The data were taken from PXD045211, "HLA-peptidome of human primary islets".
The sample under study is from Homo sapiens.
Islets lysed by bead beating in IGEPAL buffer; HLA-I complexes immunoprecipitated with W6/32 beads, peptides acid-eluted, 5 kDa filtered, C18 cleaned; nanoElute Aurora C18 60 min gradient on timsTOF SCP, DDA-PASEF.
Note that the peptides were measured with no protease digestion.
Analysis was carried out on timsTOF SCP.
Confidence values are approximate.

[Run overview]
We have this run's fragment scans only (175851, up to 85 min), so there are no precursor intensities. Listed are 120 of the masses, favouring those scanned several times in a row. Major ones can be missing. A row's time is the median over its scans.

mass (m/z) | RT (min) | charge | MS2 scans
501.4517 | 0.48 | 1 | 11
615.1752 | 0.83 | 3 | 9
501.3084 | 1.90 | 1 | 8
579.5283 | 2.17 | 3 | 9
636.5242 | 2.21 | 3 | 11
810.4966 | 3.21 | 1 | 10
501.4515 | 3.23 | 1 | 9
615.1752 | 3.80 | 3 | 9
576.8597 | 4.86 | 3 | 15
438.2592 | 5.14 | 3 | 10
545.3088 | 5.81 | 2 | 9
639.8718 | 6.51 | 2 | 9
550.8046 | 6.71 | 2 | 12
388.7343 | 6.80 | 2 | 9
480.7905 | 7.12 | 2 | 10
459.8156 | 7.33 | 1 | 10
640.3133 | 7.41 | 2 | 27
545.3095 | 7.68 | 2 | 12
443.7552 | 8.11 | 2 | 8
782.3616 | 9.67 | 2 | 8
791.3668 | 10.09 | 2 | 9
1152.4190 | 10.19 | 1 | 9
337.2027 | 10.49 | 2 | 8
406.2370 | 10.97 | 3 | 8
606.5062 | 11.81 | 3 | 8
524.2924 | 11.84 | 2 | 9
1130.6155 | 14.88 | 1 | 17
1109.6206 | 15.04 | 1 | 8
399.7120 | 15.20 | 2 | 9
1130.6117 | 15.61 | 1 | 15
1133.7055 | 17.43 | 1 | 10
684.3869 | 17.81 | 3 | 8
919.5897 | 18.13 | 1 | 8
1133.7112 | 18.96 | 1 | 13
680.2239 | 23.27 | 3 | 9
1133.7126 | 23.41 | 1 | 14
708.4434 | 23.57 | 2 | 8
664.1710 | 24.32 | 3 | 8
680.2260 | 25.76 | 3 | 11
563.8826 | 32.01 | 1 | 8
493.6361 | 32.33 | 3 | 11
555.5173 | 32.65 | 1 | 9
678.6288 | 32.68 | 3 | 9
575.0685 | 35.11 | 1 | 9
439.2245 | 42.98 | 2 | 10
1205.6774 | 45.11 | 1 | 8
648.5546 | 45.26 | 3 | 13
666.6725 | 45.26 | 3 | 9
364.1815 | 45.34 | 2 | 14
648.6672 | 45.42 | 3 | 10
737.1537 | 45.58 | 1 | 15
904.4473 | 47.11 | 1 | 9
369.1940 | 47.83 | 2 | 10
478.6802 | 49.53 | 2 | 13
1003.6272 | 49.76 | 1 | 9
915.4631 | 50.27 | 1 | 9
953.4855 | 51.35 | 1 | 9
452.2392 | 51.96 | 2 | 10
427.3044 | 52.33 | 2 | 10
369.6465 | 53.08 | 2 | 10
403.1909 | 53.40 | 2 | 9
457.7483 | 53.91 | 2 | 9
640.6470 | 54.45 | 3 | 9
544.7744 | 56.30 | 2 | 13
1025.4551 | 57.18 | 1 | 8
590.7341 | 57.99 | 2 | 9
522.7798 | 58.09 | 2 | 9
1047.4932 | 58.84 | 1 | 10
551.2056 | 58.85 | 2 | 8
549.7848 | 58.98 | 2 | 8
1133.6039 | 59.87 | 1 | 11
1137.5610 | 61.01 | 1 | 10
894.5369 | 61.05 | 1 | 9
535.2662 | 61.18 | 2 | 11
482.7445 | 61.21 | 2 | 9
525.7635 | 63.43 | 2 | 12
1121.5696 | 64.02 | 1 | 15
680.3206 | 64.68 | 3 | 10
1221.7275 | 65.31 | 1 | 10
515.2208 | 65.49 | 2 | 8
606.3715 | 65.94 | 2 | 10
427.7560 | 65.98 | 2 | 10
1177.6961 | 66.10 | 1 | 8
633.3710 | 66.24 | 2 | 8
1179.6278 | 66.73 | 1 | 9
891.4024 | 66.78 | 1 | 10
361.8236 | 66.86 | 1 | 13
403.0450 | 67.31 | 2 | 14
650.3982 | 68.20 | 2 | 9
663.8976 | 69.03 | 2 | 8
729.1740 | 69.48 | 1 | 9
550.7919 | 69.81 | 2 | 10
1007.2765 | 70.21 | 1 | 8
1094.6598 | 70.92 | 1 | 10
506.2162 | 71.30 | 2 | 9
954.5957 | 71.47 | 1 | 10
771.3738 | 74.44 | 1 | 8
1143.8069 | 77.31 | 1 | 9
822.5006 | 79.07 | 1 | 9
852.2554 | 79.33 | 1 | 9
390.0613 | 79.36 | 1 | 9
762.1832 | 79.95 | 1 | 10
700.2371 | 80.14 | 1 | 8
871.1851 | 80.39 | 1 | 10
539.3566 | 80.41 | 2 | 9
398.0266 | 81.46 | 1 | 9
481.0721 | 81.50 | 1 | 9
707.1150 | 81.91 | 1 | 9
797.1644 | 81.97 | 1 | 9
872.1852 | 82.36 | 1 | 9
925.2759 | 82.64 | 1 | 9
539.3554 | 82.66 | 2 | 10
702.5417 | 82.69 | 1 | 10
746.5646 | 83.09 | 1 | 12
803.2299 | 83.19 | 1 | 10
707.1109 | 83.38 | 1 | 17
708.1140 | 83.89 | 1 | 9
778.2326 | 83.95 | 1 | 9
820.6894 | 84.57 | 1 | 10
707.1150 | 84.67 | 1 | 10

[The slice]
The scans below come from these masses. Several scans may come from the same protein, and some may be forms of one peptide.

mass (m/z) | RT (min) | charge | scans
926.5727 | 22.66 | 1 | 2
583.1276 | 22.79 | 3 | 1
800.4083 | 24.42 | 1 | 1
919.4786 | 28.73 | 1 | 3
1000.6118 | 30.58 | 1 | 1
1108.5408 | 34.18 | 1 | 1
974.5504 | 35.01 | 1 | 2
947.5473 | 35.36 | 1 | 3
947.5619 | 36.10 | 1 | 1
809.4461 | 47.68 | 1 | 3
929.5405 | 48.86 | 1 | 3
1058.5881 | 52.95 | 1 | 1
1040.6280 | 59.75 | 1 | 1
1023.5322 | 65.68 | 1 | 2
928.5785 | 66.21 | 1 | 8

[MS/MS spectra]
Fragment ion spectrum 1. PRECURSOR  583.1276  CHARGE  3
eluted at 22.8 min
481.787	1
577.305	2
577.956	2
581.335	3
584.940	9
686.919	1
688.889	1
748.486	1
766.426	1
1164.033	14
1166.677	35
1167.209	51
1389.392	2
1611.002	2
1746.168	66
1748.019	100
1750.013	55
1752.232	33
Peptide matches: no reliable match

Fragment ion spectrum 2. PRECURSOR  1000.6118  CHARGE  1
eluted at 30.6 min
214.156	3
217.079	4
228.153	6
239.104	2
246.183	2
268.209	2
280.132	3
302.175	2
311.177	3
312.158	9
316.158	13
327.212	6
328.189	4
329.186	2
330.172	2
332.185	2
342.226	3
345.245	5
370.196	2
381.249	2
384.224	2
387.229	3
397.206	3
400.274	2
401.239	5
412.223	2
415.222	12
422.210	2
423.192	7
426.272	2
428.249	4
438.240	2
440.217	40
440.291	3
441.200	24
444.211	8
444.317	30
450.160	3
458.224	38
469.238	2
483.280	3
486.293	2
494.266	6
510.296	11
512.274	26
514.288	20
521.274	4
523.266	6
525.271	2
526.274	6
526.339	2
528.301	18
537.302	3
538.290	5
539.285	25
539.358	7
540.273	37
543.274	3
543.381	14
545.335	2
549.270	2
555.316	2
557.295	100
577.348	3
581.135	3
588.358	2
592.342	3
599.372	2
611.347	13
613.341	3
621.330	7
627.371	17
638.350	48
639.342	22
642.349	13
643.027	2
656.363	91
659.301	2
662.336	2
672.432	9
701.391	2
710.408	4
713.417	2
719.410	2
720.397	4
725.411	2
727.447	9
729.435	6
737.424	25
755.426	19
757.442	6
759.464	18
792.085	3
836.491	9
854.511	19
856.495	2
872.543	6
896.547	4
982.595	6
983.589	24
Peptide matches:
- QISEVVVVK, confident
Fragment ions:
y_2	246.18
y_3	345.25
y_4	444.32
y_5	543.38
y_6	672.43
y_7	759.46
y_8	872.54
b_3	329.19
b_4	458.22
b_5	557.30
b_6	656.36
b_7	755.43
b_8	854.51
b_4-H2O	440.22
b_4-NH3	441.20
b_5-H2O	539.29
b_5-NH3	540.27
b_6-H2O	638.35
b_6-NH3	639.34
b_7-H2O	737.42
b_8-H2O	836.49
a_2	214.16
a_7	727.45
p-H2O	982.60
p-NH3	983.59
SE internal	217.08
ISE-H2O internal	312.16
EVV internal	328.19
ISE internal	330.17
SEVV internal	415.22

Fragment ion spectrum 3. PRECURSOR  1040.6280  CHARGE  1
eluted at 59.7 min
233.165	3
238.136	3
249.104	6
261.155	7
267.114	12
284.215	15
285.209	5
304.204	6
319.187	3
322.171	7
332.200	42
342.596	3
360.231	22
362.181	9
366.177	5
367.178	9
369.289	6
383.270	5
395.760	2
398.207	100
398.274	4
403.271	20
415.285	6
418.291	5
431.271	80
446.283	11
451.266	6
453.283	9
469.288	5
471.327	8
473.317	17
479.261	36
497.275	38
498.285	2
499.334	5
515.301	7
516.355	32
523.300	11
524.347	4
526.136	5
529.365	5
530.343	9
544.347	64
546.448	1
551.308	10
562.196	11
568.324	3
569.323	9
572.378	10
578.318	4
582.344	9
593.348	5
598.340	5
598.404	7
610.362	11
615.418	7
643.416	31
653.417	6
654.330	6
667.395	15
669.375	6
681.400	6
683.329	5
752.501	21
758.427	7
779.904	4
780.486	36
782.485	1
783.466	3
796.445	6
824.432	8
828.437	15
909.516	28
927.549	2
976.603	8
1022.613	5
Peptide matches:
- VLAFLVHEL, probable
Fragment ions:
y_2	261.16
y_3	398.21
y_4	497.28
y_5	610.36
y_7	828.44
b_4	431.27
b_5	544.35
b_6	643.42
b_7	780.49
b_8	909.52
y_4-H2O	479.26
a_4	403.27
a_5	516.36
a_6	615.42
p-H2O	1022.61
HE-H2O internal	249.10
HE internal	267.11
LAF internal	332.20
FLV internal	360.23
VHE internal	366.18
y_4 isotope	498.29

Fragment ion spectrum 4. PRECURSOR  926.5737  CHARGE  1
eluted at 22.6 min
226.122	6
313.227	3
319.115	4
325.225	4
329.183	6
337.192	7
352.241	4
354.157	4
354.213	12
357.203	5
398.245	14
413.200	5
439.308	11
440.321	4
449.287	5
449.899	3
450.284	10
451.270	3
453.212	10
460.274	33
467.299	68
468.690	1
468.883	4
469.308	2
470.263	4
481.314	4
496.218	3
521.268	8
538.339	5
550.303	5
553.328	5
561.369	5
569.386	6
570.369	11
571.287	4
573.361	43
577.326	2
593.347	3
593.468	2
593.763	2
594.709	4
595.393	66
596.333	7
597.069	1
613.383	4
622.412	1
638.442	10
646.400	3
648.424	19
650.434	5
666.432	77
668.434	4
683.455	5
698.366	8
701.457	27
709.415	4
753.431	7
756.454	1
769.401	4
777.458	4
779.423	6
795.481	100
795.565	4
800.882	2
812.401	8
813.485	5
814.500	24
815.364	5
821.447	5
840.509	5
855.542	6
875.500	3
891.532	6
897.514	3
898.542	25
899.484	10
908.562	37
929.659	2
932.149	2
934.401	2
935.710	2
Peptide matches:
- PQKIKAEL, confident
Fragment ions:
y_4	460.27
y_5	573.36
y_6	701.46
b_2	226.12
b_3	354.21
b_4	467.30
b_5	595.39
b_6	666.43
b_7	795.48
b_4-H2O	449.29
b_6-H2O	648.42
b_7-H2O	777.46
a_4	439.31
a_6	638.44
p-H2O	908.56
IKA internal	313.23
KAE internal	329.18

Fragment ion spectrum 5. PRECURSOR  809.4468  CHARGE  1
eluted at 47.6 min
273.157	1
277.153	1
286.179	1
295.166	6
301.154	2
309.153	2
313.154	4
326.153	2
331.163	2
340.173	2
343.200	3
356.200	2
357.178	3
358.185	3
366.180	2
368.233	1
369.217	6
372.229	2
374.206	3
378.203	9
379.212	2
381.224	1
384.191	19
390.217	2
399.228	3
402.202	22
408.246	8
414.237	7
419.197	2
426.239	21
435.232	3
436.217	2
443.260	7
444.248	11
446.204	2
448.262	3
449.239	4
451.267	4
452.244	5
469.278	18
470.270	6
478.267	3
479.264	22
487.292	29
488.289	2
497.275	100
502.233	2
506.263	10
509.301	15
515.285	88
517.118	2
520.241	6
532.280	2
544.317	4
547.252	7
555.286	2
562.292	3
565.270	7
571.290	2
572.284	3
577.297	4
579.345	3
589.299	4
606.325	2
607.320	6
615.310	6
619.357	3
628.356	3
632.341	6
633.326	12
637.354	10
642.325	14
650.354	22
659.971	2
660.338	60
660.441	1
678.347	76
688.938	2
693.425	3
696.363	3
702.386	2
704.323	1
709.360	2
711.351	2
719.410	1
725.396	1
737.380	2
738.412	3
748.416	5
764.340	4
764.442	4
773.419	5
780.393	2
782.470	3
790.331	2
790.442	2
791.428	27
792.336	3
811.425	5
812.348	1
Peptide matches:
- ATGATLYL, confident
Fragment ions:
y_2	295.17
y_3	408.25
y_4	509.30
y_6	637.35
y_7	738.41
b_4	301.15
b_5	402.20
b_6	515.29
b_7	678.35
y_2-H2O	277.15
y_6-H2O	619.36
b_5-H2O	384.19
b_6-H2O	497.28
b_7-H2O	660.34
a_4	273.16
a_5	374.21
a_6	487.29
a_7	650.35
p-H2O	791.43
ATL internal	286.18
TGAT internal	331.16
GATL internal	343.20
TLY internal	378.20
ATLY internal	449.24
TLY internal isotope	379.21
a_6 isotope	488.29

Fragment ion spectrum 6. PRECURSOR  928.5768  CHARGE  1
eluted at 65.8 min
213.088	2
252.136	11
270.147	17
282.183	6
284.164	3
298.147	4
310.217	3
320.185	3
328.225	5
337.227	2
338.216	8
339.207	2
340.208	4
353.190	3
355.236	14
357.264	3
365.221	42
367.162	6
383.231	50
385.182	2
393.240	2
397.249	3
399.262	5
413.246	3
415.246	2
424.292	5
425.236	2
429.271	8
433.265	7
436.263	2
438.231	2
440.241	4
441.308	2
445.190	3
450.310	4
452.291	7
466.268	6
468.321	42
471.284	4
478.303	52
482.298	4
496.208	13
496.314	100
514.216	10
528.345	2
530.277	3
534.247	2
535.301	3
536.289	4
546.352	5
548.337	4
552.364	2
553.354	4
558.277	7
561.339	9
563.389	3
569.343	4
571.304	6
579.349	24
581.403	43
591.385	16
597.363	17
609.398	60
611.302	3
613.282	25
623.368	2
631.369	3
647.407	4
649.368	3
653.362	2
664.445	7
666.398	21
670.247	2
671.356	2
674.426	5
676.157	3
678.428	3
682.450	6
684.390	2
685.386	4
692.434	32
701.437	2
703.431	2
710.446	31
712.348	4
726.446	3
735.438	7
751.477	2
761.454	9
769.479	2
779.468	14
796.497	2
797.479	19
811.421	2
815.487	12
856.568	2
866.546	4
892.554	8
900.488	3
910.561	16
Peptide matches:
- LPATILTSL, confident
Fragment ions:
y_3	320.19
y_4	433.27
y_5	546.35
y_6	647.41
y_8	815.49
b_3	282.18
b_4	383.23
b_5	496.31
b_6	609.40
b_7	710.45
b_8	797.48
y_5-H2O	528.35
b_4-H2O	365.22
b_5-H2O	478.30
b_6-H2O	591.39
b_7-H2O	692.43
b_8-H2O	779.47
a_4	355.24
a_5	468.32
a_6	581.40
a_7	682.45
a_8	769.48
p-H2O	910.56
PAT-H2O internal	252.14
PAT internal	270.15
TIL-H2O internal	310.22
TIL internal	328.23
ATIL internal	399.26
TILT internal	429.27
PATILT internal	597.36

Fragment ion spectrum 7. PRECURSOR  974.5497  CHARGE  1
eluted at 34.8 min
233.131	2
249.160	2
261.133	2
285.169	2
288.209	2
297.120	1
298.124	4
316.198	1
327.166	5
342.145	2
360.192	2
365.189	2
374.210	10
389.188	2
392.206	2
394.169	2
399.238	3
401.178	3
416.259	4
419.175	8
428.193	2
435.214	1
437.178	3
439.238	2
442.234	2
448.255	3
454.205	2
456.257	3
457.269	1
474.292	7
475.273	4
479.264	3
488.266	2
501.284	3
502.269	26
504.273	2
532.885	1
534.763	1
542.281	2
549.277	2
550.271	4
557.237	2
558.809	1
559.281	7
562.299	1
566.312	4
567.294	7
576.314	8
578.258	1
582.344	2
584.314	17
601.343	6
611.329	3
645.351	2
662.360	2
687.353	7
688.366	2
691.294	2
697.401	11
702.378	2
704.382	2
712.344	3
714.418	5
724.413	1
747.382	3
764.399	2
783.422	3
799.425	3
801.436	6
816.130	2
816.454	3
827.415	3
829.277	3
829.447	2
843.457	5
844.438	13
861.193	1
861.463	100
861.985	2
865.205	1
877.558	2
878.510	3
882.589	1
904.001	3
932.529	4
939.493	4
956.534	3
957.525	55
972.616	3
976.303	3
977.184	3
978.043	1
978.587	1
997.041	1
Peptide matches:
- PYLQGQRL, confident
Fragment ions:
y_2	288.21
y_3	416.26
y_5	601.34
y_6	714.42
b_2	261.13
b_3	374.21
b_4	502.27
b_5	559.28
b_6	687.35
b_7	843.46
y_4-NH3	456.26
y_5-NH3	584.31
y_6-NH3	697.40
b_5-NH3	542.28
a_2	233.13
p-H2O	956.53
p-NH3	957.53
b_6 isotope	688.37

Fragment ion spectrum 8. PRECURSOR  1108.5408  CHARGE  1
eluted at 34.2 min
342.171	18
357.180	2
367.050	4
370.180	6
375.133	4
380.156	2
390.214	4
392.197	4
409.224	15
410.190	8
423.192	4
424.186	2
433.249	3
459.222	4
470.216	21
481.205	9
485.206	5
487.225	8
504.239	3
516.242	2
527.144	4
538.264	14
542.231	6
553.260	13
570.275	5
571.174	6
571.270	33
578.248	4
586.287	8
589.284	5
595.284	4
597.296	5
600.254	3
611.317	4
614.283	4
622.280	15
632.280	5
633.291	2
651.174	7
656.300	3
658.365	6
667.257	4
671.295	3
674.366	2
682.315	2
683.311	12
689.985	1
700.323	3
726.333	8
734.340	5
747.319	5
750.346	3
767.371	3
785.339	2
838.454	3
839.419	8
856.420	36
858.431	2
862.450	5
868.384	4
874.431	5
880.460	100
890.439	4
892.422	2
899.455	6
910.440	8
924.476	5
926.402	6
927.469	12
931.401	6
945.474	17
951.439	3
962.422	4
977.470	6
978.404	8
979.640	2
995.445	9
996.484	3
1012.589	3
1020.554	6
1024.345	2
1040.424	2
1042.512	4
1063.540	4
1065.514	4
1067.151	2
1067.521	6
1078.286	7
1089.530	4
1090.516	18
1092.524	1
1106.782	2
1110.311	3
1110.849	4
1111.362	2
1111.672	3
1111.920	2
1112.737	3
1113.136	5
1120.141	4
Peptide matches:
- [Acetyl]-ADIQTERAY, confident
Fragment ions:
y_3	409.22
y_4	538.26
y_6	767.37
y_7	880.46
y_8	995.45
b_3	342.17
b_4	470.22
b_5	571.27
b_6	700.32
b_7	856.42
b_8	927.47
y_5-NH3	622.28
y_6-NH3	750.35
y_7-H2O	862.45
y_8-H2O	977.47
b_5-H2O	553.26
b_6-H2O	682.32
b_6-NH3	683.31
b_7-NH3	839.42
b_8-NH3	910.44
a_8	899.46
p-H2O	1090.52
DIQ internal	357.18

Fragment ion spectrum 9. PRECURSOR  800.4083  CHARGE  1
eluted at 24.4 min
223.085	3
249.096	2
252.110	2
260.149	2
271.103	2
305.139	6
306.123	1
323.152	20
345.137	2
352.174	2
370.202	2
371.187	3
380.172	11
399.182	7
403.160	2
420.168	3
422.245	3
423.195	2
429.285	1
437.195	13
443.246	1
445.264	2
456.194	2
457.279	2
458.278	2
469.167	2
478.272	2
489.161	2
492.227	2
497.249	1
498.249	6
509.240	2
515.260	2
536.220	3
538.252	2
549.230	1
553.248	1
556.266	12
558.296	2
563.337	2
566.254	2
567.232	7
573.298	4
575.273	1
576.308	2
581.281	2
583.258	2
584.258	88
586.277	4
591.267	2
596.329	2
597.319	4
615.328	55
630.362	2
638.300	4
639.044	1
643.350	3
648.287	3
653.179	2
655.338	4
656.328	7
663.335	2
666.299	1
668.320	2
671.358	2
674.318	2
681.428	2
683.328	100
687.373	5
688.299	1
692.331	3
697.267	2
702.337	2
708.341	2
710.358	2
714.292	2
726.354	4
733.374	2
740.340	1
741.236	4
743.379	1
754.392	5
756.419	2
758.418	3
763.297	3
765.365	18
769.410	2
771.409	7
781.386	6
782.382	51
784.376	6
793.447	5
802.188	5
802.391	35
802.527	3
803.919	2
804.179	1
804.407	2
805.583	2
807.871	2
Peptide matches:
- GQHGGFVV, confident
Fragment ions:
y_5	478.27
y_6	615.33
y_7	743.38
b_3	323.15
b_4	380.17
b_5	437.20
b_6	584.26
b_7	683.33
y_7-NH3	726.35
b_5-NH3	420.17
b_6-H2O	566.25
b_6-NH3	567.23
b_7-NH3	666.30
a_4	352.17
a_6	556.27
a_7	655.34
p-H2O	782.38
HGG internal	252.11
HGGF internal	399.18

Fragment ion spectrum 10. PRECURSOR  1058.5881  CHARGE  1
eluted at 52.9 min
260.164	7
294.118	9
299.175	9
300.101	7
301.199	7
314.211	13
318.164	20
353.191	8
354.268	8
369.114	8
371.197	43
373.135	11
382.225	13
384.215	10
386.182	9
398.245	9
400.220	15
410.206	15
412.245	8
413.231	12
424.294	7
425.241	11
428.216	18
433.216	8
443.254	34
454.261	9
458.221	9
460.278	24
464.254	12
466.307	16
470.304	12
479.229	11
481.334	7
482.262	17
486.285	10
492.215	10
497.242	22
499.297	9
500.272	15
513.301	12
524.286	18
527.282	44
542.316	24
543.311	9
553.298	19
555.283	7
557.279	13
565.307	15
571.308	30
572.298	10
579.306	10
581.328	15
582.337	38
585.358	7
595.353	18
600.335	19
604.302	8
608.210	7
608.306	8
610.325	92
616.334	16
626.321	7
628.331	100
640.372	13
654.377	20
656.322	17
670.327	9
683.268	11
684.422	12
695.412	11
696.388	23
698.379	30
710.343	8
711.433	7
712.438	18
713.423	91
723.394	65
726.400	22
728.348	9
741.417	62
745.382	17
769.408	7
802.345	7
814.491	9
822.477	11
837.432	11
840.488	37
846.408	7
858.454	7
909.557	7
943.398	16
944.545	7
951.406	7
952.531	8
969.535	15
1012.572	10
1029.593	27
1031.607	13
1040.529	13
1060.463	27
Peptide matches:
- SLLEQGLVEA, confident
Fragment ions:
y_3	318.16
y_6	616.33
y_7	745.38
y_8	858.45
b_3	314.21
b_4	443.25
b_5	571.31
b_6	628.33
b_7	741.42
b_8	840.49
b_9	969.54
y_7-NH3	728.35
b_5-H2O	553.30
b_6-H2O	610.33
b_7-H2O	723.39
b_8-H2O	822.48
b_9-NH3	952.53
a_5	543.31
a_6	600.34
a_7	713.42
QGL internal	299.18
LEQ internal	371.20
QGLV internal	398.25
LEQG internal	428.22

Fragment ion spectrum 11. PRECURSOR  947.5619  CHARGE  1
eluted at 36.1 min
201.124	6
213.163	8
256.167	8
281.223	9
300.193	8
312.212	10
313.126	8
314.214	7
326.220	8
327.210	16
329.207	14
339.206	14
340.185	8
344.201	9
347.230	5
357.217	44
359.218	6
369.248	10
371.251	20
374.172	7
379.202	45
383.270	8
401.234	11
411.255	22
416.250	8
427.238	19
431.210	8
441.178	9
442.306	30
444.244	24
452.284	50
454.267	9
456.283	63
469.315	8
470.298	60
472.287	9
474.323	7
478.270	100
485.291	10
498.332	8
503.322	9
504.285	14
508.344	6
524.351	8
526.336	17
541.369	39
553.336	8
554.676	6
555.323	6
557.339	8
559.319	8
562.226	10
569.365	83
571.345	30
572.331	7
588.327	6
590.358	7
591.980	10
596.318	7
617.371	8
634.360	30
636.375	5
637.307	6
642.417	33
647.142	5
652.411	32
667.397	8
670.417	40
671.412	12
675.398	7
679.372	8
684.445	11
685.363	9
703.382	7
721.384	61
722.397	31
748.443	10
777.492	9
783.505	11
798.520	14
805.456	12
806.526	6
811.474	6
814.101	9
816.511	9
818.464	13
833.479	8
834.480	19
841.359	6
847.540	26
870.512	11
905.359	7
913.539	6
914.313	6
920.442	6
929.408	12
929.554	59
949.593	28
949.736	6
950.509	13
Peptide matches:
- ILSGVVTKM, confident
Fragment ions:
y_3	379.20
y_4	478.27
y_6	634.36
y_7	721.38
y_8	834.48
b_3	314.21
b_5	470.30
b_6	569.37
b_7	670.42
b_8	798.52
y_5-H2O	559.32
y_7-H2O	703.38
b_5-H2O	452.28
b_7-H2O	652.41
a_5	442.31
a_6	541.37
a_7	642.42
p-H2O	929.55
GVV internal	256.17
VVT internal	300.19
LSGV internal	357.22
b_7 isotope	671.41
y_7 isotope	722.40

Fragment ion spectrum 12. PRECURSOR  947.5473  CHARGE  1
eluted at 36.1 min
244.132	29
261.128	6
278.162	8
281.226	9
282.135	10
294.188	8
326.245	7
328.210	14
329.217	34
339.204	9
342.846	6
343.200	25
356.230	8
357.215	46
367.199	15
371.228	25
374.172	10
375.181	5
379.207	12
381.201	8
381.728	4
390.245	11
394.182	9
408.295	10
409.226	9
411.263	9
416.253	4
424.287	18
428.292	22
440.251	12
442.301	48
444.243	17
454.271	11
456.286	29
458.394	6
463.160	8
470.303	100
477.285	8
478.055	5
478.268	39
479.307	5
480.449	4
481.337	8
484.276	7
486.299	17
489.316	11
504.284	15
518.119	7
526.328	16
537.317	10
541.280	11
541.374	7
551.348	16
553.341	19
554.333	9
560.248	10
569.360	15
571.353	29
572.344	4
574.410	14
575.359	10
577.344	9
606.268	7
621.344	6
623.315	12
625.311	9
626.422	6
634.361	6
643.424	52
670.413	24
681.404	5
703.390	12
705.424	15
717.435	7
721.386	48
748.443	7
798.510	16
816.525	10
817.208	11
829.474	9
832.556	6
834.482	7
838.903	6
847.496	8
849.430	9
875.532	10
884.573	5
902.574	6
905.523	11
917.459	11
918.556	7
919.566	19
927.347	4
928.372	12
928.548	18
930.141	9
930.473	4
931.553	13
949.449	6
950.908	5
Same precursor as scan 11 and at about the same time. Recurring here: scan 11's b_6, b_7, b_8, y_3, y_4, y_6, y_7 and y_8.
Peptide matches:
- ILSGVVTKM, probable
Fragment ions:
y_2	278.16
y_3	379.21
y_4	478.27
y_5	577.34
y_6	634.36
y_7	721.39
y_8	834.48
b_4	371.23
b_5	470.30
b_6	569.36
b_7	670.41
b_8	798.51
y_7-H2O	703.39
b_6-H2O	551.35
a_5	442.30
a_6	541.37
SGV internal	244.13
VTK internal	329.22
SGVV internal	343.20
LSGV internal	357.22
VVTK internal	428.29

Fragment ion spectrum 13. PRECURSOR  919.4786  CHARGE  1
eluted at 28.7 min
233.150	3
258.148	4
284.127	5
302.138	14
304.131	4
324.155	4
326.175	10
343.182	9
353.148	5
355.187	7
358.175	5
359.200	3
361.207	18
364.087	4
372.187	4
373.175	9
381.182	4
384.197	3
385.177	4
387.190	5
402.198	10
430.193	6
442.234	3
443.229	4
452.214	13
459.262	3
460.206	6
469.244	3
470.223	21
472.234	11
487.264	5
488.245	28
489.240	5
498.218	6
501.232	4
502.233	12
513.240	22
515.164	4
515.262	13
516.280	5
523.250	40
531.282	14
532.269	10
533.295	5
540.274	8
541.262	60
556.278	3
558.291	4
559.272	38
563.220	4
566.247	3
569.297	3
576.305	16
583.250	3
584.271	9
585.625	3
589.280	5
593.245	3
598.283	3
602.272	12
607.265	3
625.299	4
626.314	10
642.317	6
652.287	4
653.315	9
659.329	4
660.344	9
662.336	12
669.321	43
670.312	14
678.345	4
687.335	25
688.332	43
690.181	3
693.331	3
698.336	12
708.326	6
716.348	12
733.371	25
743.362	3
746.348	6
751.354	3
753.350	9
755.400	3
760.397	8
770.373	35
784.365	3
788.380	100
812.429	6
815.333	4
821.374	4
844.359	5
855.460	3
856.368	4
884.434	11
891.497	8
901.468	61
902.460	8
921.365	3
Peptide matches:
- SVAETAQTI, confident
Fragment ions:
y_2	233.15
y_3	361.21
y_5	533.30
y_6	662.34
y_7	733.37
b_3	258.15
b_4	387.19
b_5	488.25
b_6	559.27
b_7	687.34
b_8	788.38
y_5-NH3	516.28
y_7-NH3	716.35
b_5-H2O	470.22
b_6-H2O	541.26
b_7-H2O	669.32
b_7-NH3	670.31
b_8-H2O	770.37
a_6	531.28
a_7	659.33
p-H2O	901.47
p-NH3	902.46
AET-H2O internal	284.13
AET internal	302.14
AETA internal	373.18
TAQT internal	402.20
ETAQ internal	430.19
b_5 isotope	489.24

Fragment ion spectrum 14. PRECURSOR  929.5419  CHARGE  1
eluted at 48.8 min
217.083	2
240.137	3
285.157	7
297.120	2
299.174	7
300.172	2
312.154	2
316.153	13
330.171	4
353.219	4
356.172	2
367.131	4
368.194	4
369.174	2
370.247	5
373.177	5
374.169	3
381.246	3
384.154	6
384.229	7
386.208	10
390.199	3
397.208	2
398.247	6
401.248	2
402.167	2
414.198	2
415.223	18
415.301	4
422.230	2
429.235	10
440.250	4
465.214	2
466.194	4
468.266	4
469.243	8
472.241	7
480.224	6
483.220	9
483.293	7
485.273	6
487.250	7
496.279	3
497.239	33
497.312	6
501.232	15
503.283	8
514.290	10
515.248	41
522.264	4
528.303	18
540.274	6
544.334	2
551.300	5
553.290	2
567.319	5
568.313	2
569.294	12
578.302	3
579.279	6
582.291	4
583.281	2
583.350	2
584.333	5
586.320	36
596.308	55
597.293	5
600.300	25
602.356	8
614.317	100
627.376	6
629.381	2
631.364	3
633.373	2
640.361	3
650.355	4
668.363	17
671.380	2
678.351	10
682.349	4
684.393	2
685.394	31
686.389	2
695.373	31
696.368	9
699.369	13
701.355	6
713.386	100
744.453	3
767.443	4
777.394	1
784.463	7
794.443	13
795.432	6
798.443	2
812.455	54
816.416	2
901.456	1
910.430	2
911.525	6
Peptide matches:
- GQISEVVVV, confident
Fragment ions:
y_4	415.30
y_5	544.33
y_6	631.36
y_7	744.45
b_3	299.17
b_4	386.21
b_5	515.25
b_6	614.32
b_7	713.39
b_8	812.46
b_4-H2O	368.19
b_4-NH3	369.17
b_5-H2O	497.24
b_6-H2O	596.31
b_6-NH3	597.29
b_7-H2O	695.37
b_7-NH3	696.37
b_8-H2O	794.44
b_8-NH3	795.43
a_5	487.25
a_6	586.32
a_7	685.39
a_8	784.46
p-H2O	911.53
SE internal	217.08
ISE-H2O internal	312.15
SEV internal	316.15
ISE internal	330.17
SEVV internal	415.22
ISEV internal	429.24
b_3 isotope	300.17
a_7 isotope	686.39

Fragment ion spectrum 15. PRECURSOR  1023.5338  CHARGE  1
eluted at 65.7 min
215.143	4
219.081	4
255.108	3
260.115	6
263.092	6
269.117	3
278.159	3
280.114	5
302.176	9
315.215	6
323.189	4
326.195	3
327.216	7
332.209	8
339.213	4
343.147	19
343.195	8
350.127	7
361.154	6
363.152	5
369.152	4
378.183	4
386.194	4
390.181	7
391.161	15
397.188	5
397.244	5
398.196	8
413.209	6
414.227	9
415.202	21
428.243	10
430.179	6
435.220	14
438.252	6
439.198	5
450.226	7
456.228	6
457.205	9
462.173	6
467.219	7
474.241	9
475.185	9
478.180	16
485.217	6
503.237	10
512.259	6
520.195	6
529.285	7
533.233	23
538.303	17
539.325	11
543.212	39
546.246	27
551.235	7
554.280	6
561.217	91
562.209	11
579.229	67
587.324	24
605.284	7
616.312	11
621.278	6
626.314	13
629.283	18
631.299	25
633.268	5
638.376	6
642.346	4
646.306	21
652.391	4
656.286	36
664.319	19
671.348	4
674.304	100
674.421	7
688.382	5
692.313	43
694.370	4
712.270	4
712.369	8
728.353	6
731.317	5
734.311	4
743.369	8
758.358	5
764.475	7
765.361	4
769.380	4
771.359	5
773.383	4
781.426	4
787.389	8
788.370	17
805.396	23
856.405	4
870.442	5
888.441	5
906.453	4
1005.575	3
Peptide matches:
- SMMQTLLTV, confident
Fragment ions:
y_6	674.42
b_2	219.08
b_3	350.13
b_4	478.18
b_5	579.23
b_6	692.31
b_7	805.40
b_8	906.45
b_5-H2O	561.22
b_5-NH3	562.21
b_6-H2O	674.30
b_7-H2O	787.39
b_7-NH3	788.37
b_8-H2O	888.44
a_5	551.24
a_6	664.32
MQT-H2O internal	343.15
QTL internal	343.20
MQT internal	361.15
MQTL internal	474.24

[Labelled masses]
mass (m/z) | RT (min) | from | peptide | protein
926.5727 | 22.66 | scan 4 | PQKIKAEL | RIN2
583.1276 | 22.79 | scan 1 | unknown | -
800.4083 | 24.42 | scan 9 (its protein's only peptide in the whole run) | GQHGGFVV | HMG20B (rests on one peptide)
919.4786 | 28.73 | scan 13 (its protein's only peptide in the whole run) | SVAETAQTI | SYAP1 (rests on one peptide)
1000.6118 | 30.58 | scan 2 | QISEVVVVK | CIRBP
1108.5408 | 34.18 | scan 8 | [Acetyl]-ADIQTERAY | RPS11
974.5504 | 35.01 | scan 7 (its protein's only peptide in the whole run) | PYLQGQRL | SCG5 (rests on one peptide)
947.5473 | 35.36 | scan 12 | ILSGVVTKM | RPS11
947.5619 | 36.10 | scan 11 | ILSGVVTKM | RPS11
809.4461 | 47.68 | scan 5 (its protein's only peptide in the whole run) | ATGATLYL | NDUFA4 (rests on one peptide)
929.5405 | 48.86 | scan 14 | GQISEVVVV | CIRBP
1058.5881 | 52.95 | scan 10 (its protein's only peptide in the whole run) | SLLEQGLVEA | NSD2 (rests on one peptide)
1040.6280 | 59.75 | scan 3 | VLAFLVHEL | -
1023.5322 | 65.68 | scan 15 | SMMQTLLTV | MAGED2
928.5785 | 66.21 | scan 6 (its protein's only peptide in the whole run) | LPATILTSL | BZW2 (rests on one peptide)

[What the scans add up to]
- Scans 2 and 14: 2 peptides of Cold-inducible RNA-binding protein (CIRBP, Q14011). These scans cover residues 30-39 of its 172 residues.
- Scans 8, 11 and 12: 2 peptides of Small ribosomal subunit protein uS17 (RPS11, P62280). These scans cover residues 2-10 and 72-80 of its 158 residues.